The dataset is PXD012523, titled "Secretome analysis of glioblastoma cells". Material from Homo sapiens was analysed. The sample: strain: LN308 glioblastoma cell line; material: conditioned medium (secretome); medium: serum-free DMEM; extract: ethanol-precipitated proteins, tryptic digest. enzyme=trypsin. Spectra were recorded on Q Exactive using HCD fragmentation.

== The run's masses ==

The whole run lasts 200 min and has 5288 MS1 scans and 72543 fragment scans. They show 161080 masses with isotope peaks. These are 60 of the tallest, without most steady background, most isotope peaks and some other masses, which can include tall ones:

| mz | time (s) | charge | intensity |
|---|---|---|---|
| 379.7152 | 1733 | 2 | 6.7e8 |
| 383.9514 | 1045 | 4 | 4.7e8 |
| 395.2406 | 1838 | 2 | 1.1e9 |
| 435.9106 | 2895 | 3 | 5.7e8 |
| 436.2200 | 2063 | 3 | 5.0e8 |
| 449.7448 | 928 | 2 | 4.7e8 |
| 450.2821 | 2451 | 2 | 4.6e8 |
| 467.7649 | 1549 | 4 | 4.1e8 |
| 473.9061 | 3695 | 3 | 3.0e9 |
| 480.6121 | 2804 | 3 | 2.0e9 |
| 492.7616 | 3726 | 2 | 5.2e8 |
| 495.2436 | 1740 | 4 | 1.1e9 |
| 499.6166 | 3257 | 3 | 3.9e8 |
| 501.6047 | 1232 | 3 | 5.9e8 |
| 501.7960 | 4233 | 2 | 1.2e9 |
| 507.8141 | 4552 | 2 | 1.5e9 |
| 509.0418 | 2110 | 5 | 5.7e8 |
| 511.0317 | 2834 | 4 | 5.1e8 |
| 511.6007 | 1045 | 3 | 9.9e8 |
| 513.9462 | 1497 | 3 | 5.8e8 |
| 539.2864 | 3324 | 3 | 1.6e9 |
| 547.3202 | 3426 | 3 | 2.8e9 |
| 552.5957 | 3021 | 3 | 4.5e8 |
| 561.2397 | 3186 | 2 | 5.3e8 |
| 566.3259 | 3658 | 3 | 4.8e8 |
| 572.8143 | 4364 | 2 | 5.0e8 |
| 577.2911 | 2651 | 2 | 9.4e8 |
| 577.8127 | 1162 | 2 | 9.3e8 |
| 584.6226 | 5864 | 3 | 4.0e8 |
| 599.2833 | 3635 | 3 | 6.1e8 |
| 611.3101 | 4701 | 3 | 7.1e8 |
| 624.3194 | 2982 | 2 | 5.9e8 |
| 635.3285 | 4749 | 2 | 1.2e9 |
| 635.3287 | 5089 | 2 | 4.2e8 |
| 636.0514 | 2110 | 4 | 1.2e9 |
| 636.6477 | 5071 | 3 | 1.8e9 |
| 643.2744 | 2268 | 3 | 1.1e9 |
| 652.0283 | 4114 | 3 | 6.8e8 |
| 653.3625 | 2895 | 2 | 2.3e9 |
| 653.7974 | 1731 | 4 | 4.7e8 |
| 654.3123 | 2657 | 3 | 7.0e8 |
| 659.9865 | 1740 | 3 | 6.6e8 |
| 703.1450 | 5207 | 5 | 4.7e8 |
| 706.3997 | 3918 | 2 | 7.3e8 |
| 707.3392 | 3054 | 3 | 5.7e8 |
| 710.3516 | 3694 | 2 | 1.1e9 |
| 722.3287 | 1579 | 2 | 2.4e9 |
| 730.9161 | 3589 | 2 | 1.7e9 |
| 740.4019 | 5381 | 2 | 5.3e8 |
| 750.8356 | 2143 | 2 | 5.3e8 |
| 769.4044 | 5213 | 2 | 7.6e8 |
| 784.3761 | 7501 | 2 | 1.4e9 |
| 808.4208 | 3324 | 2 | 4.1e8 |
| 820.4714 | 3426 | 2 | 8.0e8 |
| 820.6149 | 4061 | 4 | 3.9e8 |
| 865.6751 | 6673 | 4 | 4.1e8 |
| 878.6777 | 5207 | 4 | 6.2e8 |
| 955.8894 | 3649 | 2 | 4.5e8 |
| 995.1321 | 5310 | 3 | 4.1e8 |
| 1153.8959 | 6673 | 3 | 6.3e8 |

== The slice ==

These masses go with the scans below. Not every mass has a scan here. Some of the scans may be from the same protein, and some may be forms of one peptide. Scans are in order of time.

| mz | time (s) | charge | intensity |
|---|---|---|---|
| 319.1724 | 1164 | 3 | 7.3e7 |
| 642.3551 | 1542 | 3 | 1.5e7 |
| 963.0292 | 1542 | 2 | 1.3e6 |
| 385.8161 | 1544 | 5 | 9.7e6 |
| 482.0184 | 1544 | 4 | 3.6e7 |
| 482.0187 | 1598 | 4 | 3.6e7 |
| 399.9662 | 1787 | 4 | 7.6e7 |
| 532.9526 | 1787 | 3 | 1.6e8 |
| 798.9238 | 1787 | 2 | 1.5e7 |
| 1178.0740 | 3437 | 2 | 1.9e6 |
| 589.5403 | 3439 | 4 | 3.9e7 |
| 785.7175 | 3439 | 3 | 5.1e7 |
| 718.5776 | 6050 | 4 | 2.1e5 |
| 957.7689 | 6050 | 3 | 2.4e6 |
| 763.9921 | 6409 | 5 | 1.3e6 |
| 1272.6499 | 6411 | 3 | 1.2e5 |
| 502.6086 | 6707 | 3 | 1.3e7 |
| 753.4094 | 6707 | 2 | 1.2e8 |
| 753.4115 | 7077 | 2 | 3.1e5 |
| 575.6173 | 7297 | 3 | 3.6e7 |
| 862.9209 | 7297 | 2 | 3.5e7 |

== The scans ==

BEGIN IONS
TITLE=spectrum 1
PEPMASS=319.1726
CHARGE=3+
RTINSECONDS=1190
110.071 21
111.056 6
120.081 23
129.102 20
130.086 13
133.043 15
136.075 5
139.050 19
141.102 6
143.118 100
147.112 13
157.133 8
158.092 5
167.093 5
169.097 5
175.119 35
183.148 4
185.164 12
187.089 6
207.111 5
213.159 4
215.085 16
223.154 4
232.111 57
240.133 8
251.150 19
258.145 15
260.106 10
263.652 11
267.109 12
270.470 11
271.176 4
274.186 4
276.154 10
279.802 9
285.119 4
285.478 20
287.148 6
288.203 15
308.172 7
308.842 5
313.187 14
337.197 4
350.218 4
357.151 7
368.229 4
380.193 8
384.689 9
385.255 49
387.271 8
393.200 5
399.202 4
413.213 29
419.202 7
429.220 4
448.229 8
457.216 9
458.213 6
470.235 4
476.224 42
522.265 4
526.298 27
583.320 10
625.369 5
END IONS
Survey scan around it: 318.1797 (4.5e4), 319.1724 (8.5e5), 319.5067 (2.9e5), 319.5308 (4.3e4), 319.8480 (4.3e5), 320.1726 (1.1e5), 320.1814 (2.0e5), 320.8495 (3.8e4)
Peaks accounted for: none
Top candidate: unassigned

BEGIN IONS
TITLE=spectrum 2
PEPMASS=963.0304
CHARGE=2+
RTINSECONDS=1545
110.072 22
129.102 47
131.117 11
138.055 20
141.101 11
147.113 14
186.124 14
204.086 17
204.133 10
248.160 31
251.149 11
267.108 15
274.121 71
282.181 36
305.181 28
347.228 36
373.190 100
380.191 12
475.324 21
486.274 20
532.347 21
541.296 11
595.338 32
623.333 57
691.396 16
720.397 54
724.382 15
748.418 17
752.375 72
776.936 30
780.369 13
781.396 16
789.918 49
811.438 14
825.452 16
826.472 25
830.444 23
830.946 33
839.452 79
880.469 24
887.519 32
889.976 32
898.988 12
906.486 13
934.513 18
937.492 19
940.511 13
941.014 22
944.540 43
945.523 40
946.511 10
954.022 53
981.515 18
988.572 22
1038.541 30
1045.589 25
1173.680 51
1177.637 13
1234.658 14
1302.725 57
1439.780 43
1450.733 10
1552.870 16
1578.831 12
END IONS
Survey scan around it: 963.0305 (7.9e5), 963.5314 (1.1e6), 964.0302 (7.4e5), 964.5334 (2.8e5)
Peaks accounted for: 373.190 (b3), 839.452 (b14++), 752.375 (b6), 274.121 (b2), 623.333 (b5), 1302.725 (y11), 720.397 (y12++), 954.022 (parent-H2O++), 1173.680 (y10), 789.918 (b13++), 129.102 (y1-H2O), 944.540 (y8), 1439.780 (y12), 347.228 (y3), 830.946 (b14-NH3++), 595.338 (a5), 889.976 (b15++), 248.160 (y2), 776.936 (y13++), 826.472 (y14++), 1045.589 (y9), 880.469 (b7), 830.444 (b14-H2O++), 110.072 (immonium H), 475.324 (y4), 486.274 (b4), 981.515 (b8), 748.418 (y6), 1552.870 (y13), 267.108 (internal HE), 724.382 (a6), 147.113 (y1), 906.486 (y15++), 1177.637 (b10), 1578.831 (b13), 380.191 (internal LHE), 251.149 (internal LH), 1450.733 (b12)
Top candidate: LC(cam)VLHEKTPVSE(cam)KVTK
Probability: 0.40
Lower-ranked matches: LC(cam)VLHEK(cam)TPVSEKVTK [0.20]; LC(cam)VLHEKTPVSEK(cam)VTK [0.05]; none of these [0.35]
The doubt is over which residue is modified.

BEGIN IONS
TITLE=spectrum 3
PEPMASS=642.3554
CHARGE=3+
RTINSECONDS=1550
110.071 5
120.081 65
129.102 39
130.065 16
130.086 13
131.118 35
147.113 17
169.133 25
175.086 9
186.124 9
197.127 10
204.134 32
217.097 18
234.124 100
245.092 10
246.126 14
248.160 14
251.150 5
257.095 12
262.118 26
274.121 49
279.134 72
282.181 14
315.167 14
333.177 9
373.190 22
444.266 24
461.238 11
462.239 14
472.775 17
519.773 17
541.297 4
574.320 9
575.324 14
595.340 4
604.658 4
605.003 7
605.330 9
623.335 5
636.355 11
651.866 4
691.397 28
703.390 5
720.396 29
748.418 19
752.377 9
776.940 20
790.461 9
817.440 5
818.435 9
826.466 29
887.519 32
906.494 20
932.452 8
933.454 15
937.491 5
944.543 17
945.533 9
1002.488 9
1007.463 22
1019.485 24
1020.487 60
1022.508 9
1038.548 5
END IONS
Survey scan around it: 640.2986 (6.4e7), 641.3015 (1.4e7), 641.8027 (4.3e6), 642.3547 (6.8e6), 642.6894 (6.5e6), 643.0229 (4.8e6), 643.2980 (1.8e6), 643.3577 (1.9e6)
Peaks accounted for: 274.121 (b2), 129.102 (y1-H2O), 887.519 (y8), 826.466 (y14++), 720.396 (y12++), 691.397 (y6), 444.266 (y8++), 373.190 (b3), 776.940 (y13++), 906.494 (y15++), 519.773 (b8++), 147.113 (y1), 246.126 (a2), 248.160 (y2), 130.086 (y1-NH3), 636.355 (parent-H2O+++), 790.461 (y7), 752.377 (b6), 605.330 (b5-H2O), 1038.548 (b8), 937.491 (b7), 623.335 (b5), 110.071 (immonium H), 595.340 (a5), 541.297 (internal PVSEK), 651.866 (y11++), 604.658 (y15+++)
Top candidate: LC(cam)VLHEK(cam)TPVSEKVTK
Probability: 0.85
Lower-ranked matches: none of these [0.15]

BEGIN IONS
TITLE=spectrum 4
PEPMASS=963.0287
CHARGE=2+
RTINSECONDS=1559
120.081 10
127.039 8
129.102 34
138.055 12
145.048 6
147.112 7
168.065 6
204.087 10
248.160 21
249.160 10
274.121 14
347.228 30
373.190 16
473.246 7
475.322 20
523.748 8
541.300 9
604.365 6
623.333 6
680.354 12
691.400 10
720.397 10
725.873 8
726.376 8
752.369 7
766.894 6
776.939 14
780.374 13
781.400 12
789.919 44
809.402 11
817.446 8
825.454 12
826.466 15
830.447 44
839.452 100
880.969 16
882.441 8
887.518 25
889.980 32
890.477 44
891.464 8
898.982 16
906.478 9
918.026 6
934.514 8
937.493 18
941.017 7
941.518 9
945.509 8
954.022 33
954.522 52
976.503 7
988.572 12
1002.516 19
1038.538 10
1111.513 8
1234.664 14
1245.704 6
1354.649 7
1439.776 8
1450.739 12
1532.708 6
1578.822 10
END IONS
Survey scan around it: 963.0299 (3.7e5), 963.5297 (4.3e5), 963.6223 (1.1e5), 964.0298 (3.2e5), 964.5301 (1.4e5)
The same neutral mass as scan 3, in a different charge state and at about the same time. A modification may sit on another residue here, which would move the fragments between the two sites. Recurring here: scan 3's y1, y2, y6, y8, y12++, y13++, y14++ and y15++.
Peaks accounted for: 839.452 (b14++), 954.522 (parent-NH3++), 890.477 (b15++ M+1), 789.919 (b13++), 830.447 (b14-H2O++), 129.102 (y1-H2O), 954.022 (parent-H2O++), 889.980 (b15++), 347.228 (y3), 887.518 (y8), 248.160 (y2), 475.322 (y4), 937.493 (b7), 373.190 (b3), 880.969 (b15-H2O++), 826.466 (y14++), 274.121 (b2), 776.939 (y13++), 1234.664 (b10), 680.354 (b5), 1450.739 (b12), 781.400 (b13-NH3++), 988.572 (y9), 809.402 (b6), 1578.822 (b13), 1038.538 (b8), 691.400 (y6), 720.397 (y12++), 541.300 (internal PVSEK), 906.478 (y15++), 726.376 (b12++ M+1), 725.873 (b12++), 1439.776 (y12), 147.112 (y1), 604.365 (y5), 1245.704 (y11)
Top candidate: LC(cam)VLH(cam)EKTPVSEKVTK
Probability: 0.75
Lower-ranked matches: none of these [0.25]

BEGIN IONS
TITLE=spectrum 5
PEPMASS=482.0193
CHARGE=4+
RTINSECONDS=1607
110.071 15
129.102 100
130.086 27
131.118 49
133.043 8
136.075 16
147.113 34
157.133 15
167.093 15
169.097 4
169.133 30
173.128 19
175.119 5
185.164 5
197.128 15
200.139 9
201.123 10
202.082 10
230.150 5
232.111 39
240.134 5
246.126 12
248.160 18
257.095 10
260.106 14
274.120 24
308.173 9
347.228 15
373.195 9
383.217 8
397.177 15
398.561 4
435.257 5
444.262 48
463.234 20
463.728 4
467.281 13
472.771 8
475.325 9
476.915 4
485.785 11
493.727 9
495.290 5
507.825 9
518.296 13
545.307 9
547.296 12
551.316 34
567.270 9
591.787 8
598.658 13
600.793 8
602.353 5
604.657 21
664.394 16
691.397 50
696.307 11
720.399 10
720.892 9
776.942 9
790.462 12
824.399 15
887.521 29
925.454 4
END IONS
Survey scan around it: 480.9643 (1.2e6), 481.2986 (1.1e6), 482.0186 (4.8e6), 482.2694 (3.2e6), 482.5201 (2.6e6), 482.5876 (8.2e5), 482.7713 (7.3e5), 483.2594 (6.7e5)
The same neutral mass as scan 3, in a different charge state. A modification may sit on another residue here, which would move the fragments between the two sites. Recurring here: scan 3's y2, y6, y7, y8, y8++, y12++, y13++ and y15+++.
Peaks accounted for: 129.102 (y1-H2O), 691.397 (y6), 444.262 (y8++), 232.111 (internal C(cam)V-CO), 551.316 (y14+++), 147.113 (y1), 169.133 (internal PV-CO), 887.521 (y8), 130.086 (y1-NH3), 274.120 (b2), 604.657 (y15+++), 173.128 (internal VT-CO), 248.160 (y2), 347.228 (y3), 197.128 (internal PV), 110.071 (immonium H), 260.106 (internal C(cam)V), 518.296 (y13+++), 246.126 (a2), 790.462 (y7), 485.785 (y9-H2O++), 201.123 (internal VT), 720.399 (y12++), 373.195 (b3), 776.942 (y13++), 567.270 (internal C(cam)VLH(cam)), 308.173 (internal LH(cam)), 475.325 (y4), 133.043 (immonium C(cam)), 230.150 (y2-H2O), 435.257 (y8-H2O++)
Top candidate: LC(cam)VLH(cam)EKTPVSEKVTK
Probability: 0.50
Lower-ranked matches: LC(cam)VLHEK(cam)TPVSEKVTK [0.15]; LC(cam)VLHE(cam)KTPVSEKVTK [0.05]; none of these [0.30]
The doubt is over which residue is modified.

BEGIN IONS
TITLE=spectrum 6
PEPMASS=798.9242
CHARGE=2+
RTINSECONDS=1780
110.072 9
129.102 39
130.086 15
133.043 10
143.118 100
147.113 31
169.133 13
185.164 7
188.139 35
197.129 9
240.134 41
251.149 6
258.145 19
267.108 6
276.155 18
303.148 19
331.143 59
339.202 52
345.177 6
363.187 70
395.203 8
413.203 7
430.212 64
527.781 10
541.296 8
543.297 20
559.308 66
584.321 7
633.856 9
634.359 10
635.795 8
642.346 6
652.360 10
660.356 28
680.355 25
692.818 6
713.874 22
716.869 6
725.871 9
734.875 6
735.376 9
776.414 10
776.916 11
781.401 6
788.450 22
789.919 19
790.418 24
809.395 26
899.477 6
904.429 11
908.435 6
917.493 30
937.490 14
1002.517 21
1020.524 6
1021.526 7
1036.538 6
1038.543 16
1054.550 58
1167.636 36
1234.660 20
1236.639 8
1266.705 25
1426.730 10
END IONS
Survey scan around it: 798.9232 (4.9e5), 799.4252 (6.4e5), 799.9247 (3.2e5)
Compared with scan 3, this peptide measures about 328.21 Da lighter. Recurring here: that scan's b7, b8 and y1. Moved by the same mass: scan 3's y6 to 363.187 (y3 here), y8 to 559.308 (y5 here).
Peaks accounted for: 143.118 (a1), 363.187 (y3), 559.308 (y5), 430.212 (b3), 331.143 (b2), 1054.550 (y9), 129.102 (y1-H2O), 1167.636 (y10), 147.113 (y1), 917.493 (y8), 660.356 (y6), 809.395 (b6), 1266.705 (y11), 680.355 (b5), 790.418 (parent-NH3++), 713.874 (y12++), 788.450 (y7), 1234.660 (b10), 543.297 (b4), 258.145 (y2-H2O), 303.148 (a2), 789.919 (parent-H2O++), 276.155 (y2), 1038.543 (b8), 130.086 (y1-NH3), 937.490 (b7), 169.133 (internal PV-CO), 133.043 (immonium C(cam)), 527.781 (y9++), 1426.730 (y12), 652.360 (a5), 634.359 (y11++ M+1), 197.129 (internal PV), 110.072 (immonium H), 633.856 (y11++), 725.871 (b12++), 395.203 (internal HEK), 541.296 (y5-H2O), 1021.526 (b8-H2O M+1), 584.321 (y10++), 413.203 (internal PVSE), 267.108 (internal HE), 781.401 (a6), 1036.538 (y9-H2O), 251.149 (internal LH), 642.346 (y6-H2O), 345.177 (y3-H2O), 716.869 (b12-H2O++), 899.477 (y8-H2O), 1020.524 (b8-H2O)
Top candidate: (cam)-LC(cam)VLHEKTPVSEK
Probability: 0.90
Lower-ranked matches: none

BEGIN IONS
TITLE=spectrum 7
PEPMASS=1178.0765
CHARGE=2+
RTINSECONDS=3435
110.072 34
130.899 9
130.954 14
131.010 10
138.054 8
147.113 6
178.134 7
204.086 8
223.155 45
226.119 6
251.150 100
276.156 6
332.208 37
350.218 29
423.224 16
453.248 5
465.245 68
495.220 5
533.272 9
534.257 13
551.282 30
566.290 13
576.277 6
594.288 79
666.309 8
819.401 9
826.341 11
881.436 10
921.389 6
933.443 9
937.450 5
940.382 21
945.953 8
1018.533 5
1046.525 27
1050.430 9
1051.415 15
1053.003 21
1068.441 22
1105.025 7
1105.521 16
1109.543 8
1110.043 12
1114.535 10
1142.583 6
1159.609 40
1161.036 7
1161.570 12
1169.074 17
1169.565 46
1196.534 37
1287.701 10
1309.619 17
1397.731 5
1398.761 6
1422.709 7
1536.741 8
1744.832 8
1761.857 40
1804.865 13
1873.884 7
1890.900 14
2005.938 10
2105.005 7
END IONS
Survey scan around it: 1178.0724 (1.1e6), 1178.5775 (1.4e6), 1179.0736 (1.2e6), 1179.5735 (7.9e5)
Peaks accounted for: 251.150 (b2), 594.288 (b5), 465.245 (b4), 1169.565 (parent-NH3++), 223.155 (a2), 1761.857 (y14), 1159.609 (b10), 1196.534 (y9), 332.208 (b3-H2O), 110.072 (immonium H), 551.282 (y4), 350.218 (b3), 1046.525 (b9), 1068.441 (y8), 940.382 (y7), 1053.003 (y17++), 1169.074 (parent-H2O++), 1309.619 (y10), 1105.521 (b18++ M+1), 423.224 (y3), 1051.415 (y8-NH3), 1890.900 (y15), 1804.865 (b15), 566.290 (a5), 534.257 (y4-NH3), 1110.043 (y18++ M+1), 826.341 (y6), 1287.701 (b11), 2005.938 (y16), 881.436 (y14++), 933.443 (b8), 533.272 (y4-H2O), 1050.430 (y8-H2O), 819.401 (b7), 945.953 (y15++), 1536.741 (y12), 1109.543 (y18++), 666.309 (y5), 1744.832 (y14-NH3), 1422.709 (y11), 1105.025 (b18++), 1873.884 (y15-NH3), 2105.005 (y17), 276.156 (y2), 576.277 (b5-H2O), 1142.583 (b10-NH3), 226.119 (internal PQ), 147.113 (y1), 453.248 (internal PQNL), 1018.533 (a9)
Top candidate: HLVDEPQNLIKQNC(cam)DQFEK
Probability: 0.99
Lower-ranked matches: none

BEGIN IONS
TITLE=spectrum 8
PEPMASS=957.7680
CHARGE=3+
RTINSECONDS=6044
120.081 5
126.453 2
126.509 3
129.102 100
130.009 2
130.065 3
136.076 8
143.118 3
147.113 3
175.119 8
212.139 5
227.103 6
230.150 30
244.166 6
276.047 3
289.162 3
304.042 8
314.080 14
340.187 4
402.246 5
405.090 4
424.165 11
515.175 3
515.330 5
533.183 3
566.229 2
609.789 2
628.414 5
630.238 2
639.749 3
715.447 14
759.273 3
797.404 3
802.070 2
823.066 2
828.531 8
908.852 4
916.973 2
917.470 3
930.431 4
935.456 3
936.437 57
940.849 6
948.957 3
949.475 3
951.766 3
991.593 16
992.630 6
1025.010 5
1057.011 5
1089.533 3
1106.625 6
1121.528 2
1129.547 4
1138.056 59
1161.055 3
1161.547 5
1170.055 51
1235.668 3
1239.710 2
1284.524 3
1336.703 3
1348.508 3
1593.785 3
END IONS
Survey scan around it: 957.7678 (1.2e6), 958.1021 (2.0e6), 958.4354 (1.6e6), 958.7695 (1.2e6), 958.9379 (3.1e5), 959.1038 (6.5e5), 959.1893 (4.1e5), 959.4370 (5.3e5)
Peaks accounted for: 1138.056 (y19-CH4SO++), 936.437 (parent-CH4SO+++), 1170.055 (y19++), 991.593 (y8), 715.447 (y6), 136.076 (immonium Y), 175.119 (y1), 828.531 (y7), 304.042 (b2), 940.849 (b15++), 1106.625 (y9), 515.330 (y4), 402.246 (y3), 1161.547 (y19-NH3++), 1025.010 (y17-CH4SO++), 628.414 (y5), 1057.011 (y17++), 405.090 (b3), 951.766 (parent-H2O+++), 1089.533 (y18-CH4SO++), 1235.668 (y10), 1161.055 (y19-H2O++), 1336.703 (y11), 1593.785 (y13), 515.175 (b4-H2O), 289.162 (y2), 759.273 (b6), 276.047 (a2), 797.404 (y13++), 639.749 (b10++), 533.183 (b4), 630.238 (b5), 823.066 (y20+++), 1121.528 (y18++), 566.229 (b9++)
Top candidate: C(pyrocam)C(cam)TKPESERM(ox)PC(cam)TEDYLSLILNR
Probability: 0.90
Lower-ranked matches: none

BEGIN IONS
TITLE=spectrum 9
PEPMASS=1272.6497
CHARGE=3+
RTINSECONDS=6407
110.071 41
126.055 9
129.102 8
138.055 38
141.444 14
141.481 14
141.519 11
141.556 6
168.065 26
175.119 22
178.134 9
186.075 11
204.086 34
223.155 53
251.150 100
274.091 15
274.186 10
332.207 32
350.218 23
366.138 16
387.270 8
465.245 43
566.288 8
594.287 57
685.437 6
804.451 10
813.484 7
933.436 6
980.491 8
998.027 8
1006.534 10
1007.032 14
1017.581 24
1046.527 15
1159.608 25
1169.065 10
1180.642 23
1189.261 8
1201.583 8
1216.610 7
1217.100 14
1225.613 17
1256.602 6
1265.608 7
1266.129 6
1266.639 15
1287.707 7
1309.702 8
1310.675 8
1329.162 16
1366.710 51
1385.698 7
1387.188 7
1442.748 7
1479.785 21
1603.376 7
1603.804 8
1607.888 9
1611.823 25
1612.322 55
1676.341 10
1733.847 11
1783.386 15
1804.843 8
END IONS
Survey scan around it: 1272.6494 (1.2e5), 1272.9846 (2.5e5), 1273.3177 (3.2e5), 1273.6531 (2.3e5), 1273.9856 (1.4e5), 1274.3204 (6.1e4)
Against scan 7, this peptide measures about 1460.79 Da heavier. Shared peaks include that scan's b3, b4, b5, b8, b9, b10, b11 and b15. Shifted by that mass, divided by the ion's charge: scan 7's y1 to 1607.888 (y14 here), y14++ to 1611.823 (y27++ here), y15++ to 1676.341 (y28++ here), y17++ to 1783.386 (y30++ here).
Peaks accounted for: 251.150 (b2), 594.287 (b5), 1612.322 (y27++ M+1), 223.155 (a2), 1366.710 (y12), 465.245 (b4), 110.071 (immonium H), 332.207 (b3-H2O), 1611.823 (y27++), 1159.608 (b10), 1017.581 (y9), 1180.642 (y10), 350.218 (b3), 175.119 (y1), 1479.785 (y13), 1225.613 (b20++), 1329.162 (y22++), 1046.527 (b9), 1783.386 (y30++), 1266.639 (parent-H2O+++), 1007.032 (y17++ M+1), 1217.100 (b20-NH3++), 1733.847 (y29++), 274.186 (y2), 1676.341 (y28++), 1169.065 (b19++), 1006.534 (y17++), 804.451 (y14++), 1607.888 (y14), 387.270 (y3), 566.288 (a5), 998.027 (y17-NH3++), 1189.261 (y30+++), 1804.843 (b15), 1309.702 (y11), 1216.610 (b20-H2O++), 1385.698 (y23++), 1287.707 (b11), 813.484 (y7), 685.437 (y6), 933.436 (b8), 1256.602 (y21-NH3++)
Top candidate: HLVDEPQNLIKQNC(cam)DQFEKLGEYGFQNALIVR
Probability: 0.99
Lower-ranked matches: none

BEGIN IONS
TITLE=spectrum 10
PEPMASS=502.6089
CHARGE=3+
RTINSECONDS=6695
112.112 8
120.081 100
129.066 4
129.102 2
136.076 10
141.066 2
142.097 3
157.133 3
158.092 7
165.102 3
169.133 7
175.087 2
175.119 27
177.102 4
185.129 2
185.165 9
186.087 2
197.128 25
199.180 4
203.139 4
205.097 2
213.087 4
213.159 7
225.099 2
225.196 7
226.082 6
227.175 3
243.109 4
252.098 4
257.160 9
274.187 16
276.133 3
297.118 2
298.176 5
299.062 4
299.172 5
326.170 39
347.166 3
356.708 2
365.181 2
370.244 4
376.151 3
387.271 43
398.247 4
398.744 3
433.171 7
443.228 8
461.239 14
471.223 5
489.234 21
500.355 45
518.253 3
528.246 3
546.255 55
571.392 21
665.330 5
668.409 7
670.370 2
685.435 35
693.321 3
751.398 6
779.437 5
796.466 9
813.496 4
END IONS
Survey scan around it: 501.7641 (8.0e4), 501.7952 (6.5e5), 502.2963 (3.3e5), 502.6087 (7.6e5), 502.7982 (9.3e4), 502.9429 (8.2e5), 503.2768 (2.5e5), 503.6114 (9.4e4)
Compared with scan 9, the neutral mass is about 2310.12 Da lighter. Shared peaks include that scan's y1, y2, y3, y6 and y7.
Peaks accounted for: 120.081 (immonium F), 546.255 (b5), 500.355 (y4), 387.271 (y3), 326.170 (b3), 685.435 (y6), 175.119 (y1), 197.128 (b2), 489.234 (b4), 571.392 (y5), 274.187 (y2), 461.239 (a4), 136.076 (immonium Y), 185.165 (internal IV-CO), 257.160 (y2-NH3), 796.466 (y7-NH3), 112.112 (a1), 668.409 (y6-NH3), 169.133 (a2), 213.159 (internal IV), 158.092 (y1-NH3), 299.172 (internal NAL), 665.330 (a6), 298.176 (a3), 471.223 (b4-H2O), 243.109 (internal QN), 813.496 (y7), 199.180 (internal LI-CO), 177.102 (internal GF-CO), 370.244 (y3-NH3), 227.175 (internal LI), 693.321 (b6), 276.133 (internal FQ), 528.246 (b5-H2O), 157.133 (internal AL-CO), 186.087 (internal NA), 205.097 (internal GF), 185.129 (internal AL)
Top candidate: (+26)-LGEYGFQNALIVR
Probability: 0.90
Lower-ranked matches: none

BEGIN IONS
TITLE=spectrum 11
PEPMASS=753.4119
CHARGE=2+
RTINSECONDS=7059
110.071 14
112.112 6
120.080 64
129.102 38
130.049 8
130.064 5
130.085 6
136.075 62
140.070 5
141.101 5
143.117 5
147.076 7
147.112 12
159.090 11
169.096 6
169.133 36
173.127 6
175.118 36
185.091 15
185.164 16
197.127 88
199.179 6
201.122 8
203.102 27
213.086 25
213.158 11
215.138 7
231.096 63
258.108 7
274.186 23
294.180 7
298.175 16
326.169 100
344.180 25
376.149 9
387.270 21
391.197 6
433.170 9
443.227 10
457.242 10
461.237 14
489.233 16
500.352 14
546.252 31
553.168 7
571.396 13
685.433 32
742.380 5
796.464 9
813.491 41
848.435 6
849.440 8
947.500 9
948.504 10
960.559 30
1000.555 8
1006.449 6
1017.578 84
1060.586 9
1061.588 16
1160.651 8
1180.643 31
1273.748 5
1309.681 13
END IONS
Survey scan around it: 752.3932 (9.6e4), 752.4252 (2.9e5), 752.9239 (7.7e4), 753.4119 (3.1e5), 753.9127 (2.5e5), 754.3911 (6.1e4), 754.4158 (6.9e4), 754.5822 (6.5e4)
Same neutral mass as scan 10, at another charge, but 6 min later. Shared peaks include that scan's b5, y1, y2, y3, y4, y5, y6 and y7.
Peaks accounted for: 326.169 (b3), 197.127 (b2), 1017.578 (y9), 120.080 (immonium F), 136.075 (immonium Y), 813.491 (y7), 169.133 (a2), 175.118 (y1), 685.433 (y6), 1180.643 (y10), 546.252 (b5), 960.559 (y8), 274.186 (y2), 387.270 (y3), 185.164 (internal IV-CO), 489.233 (b4), 298.175 (a3), 500.352 (y4), 461.237 (a4), 571.396 (y5), 1309.681 (y11), 213.158 (internal IV), 796.464 (y7-NH3), 1000.555 (y9-NH3), 1006.449 (b9), 112.112 (a1)
Top candidate: (+26)-LGEYGFQNALIVR
Probability: 0.90
Lower-ranked matches: none

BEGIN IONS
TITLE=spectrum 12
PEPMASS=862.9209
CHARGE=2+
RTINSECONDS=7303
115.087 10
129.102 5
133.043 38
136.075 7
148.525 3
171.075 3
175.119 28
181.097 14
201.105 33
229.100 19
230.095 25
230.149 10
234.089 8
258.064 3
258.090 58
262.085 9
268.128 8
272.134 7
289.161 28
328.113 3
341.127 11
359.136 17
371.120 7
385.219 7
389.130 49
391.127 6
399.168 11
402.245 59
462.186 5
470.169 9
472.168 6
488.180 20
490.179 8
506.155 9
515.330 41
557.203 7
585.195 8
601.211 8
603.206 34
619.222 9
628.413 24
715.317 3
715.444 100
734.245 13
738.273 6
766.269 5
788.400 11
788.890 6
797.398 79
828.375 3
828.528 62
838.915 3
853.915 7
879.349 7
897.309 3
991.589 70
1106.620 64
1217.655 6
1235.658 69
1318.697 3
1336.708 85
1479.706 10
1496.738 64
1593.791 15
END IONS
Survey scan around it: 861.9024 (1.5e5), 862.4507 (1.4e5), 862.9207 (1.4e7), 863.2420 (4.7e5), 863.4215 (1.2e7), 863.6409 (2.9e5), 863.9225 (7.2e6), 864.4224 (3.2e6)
Relative to scan 8, this peptide measures about 1146.45 Da lighter. The peaks in common include scan 8's y6, y7, y8, y9, y10, y11, y13 and y13++.
Peaks accounted for: 715.444 (y6), 1336.708 (y11), 797.398 (y13++), 991.589 (y8), 1235.658 (y10), 1106.620 (y9), 1496.738 (y12), 828.528 (y7), 402.245 (y3), 258.090 (internal PC(cam)), 389.130 (b3), 515.330 (y4), 133.043 (immonium C(cam)), 603.206 (internal PC(cam)TED), 201.105 (a2), 289.161 (y2), 175.119 (y1), 230.095 (internal PC(cam)-CO), 628.413 (y5), 488.180 (internal PC(cam)TE), 229.100 (b2), 359.136 (internal PC(cam)T), 1593.791 (y13), 734.245 (b6), 788.400 (y13-H2O++), 341.127 (internal PC(cam)T-H2O), 1479.706 (y12-NH3), 619.222 (b5), 262.085 (internal C(cam)T), 506.155 (internal C(cam)TED), 234.089 (internal C(cam)T-CO), 601.211 (b5-H2O), 490.179 (b4), 272.134 (y2-NH3), 853.915 (parent-H2O++), 136.075 (immonium Y), 371.120 (b3-H2O), 385.219 (y3-NH3), 391.127 (internal C(cam)TE), 472.168 (b4-H2O), 788.890 (y13-NH3++), 1217.655 (y10-H2O), 766.269 (internal PC(cam)TEDY), 462.186 (a4), 897.309 (b7), 1318.697 (y11-H2O)
Top candidate: MPC(cam)TEDYLSLILNR
Probability: 0.99
Lower-ranked matches: none

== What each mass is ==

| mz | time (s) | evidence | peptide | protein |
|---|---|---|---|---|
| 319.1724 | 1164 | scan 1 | not assigned | - |
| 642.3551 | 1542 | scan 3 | LC(cam)VLHEK(cam)TPVSEKVTK | ALB of Bos taurus, a contaminant |
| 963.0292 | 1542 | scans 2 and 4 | LC(cam)VLH(cam)EKTPVSEKVTK (uncertain) | ALB of Bos taurus, a contaminant, if the peptide is right |
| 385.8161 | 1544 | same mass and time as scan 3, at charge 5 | LC(cam)VLHEK(cam)TPVSEKVTK | ALB of Bos taurus, a contaminant |
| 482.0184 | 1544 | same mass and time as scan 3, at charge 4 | LC(cam)VLHEK(cam)TPVSEKVTK | ALB of Bos taurus, a contaminant |
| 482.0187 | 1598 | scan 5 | LC(cam)VLH(cam)EKTPVSEKVTK (uncertain) | ALB of Bos taurus, a contaminant, if the peptide is right |
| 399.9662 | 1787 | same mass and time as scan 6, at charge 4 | (cam)-LC(cam)VLHEKTPVSEK | ALB of Bos taurus, a contaminant |
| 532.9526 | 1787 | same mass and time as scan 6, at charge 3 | (cam)-LC(cam)VLHEKTPVSEK | ALB of Bos taurus, a contaminant |
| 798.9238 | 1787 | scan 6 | (cam)-LC(cam)VLHEKTPVSEK | ALB of Bos taurus, a contaminant |
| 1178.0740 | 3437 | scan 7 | HLVDEPQNLIKQNC(cam)DQFEK | ALB of Bos taurus, a contaminant |
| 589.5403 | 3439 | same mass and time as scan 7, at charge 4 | HLVDEPQNLIKQNC(cam)DQFEK | ALB of Bos taurus, a contaminant |
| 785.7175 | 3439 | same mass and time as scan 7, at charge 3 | HLVDEPQNLIKQNC(cam)DQFEK | ALB of Bos taurus, a contaminant |
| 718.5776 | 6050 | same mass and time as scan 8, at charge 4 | C(pyrocam)C(cam)TKPESERM(ox)PC(cam)TEDYLSLILNR | ALB of Bos taurus, a contaminant |
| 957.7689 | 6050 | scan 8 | C(pyrocam)C(cam)TKPESERM(ox)PC(cam)TEDYLSLILNR | ALB of Bos taurus, a contaminant |
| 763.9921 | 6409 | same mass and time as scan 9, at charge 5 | HLVDEPQNLIKQNC(cam)DQFEKLGEYGFQNALIVR | ALB of Bos taurus, a contaminant |
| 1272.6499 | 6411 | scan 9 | HLVDEPQNLIKQNC(cam)DQFEKLGEYGFQNALIVR | ALB of Bos taurus, a contaminant |
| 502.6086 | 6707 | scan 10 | (+26)-LGEYGFQNALIVR | ALB of Bos taurus, a contaminant |
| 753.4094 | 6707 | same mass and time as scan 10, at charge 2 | (+26)-LGEYGFQNALIVR | ALB of Bos taurus, a contaminant |
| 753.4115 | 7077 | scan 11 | (+26)-LGEYGFQNALIVR | ALB of Bos taurus, a contaminant |
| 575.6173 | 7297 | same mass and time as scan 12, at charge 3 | MPC(cam)TEDYLSLILNR | ALB of Bos taurus, a contaminant |
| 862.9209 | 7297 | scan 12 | MPC(cam)TEDYLSLILNR | ALB of Bos taurus, a contaminant |

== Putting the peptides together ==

- Scans 3, 6, 7, 8, 9, 10, 11 and 12: 7 peptides of Albumin (ALB, P02769, Bos taurus), a common contaminant. These scans cover residues 402-433 and 460-498 of its 607 residues. Scans 2, 4 and 5 may belong here too.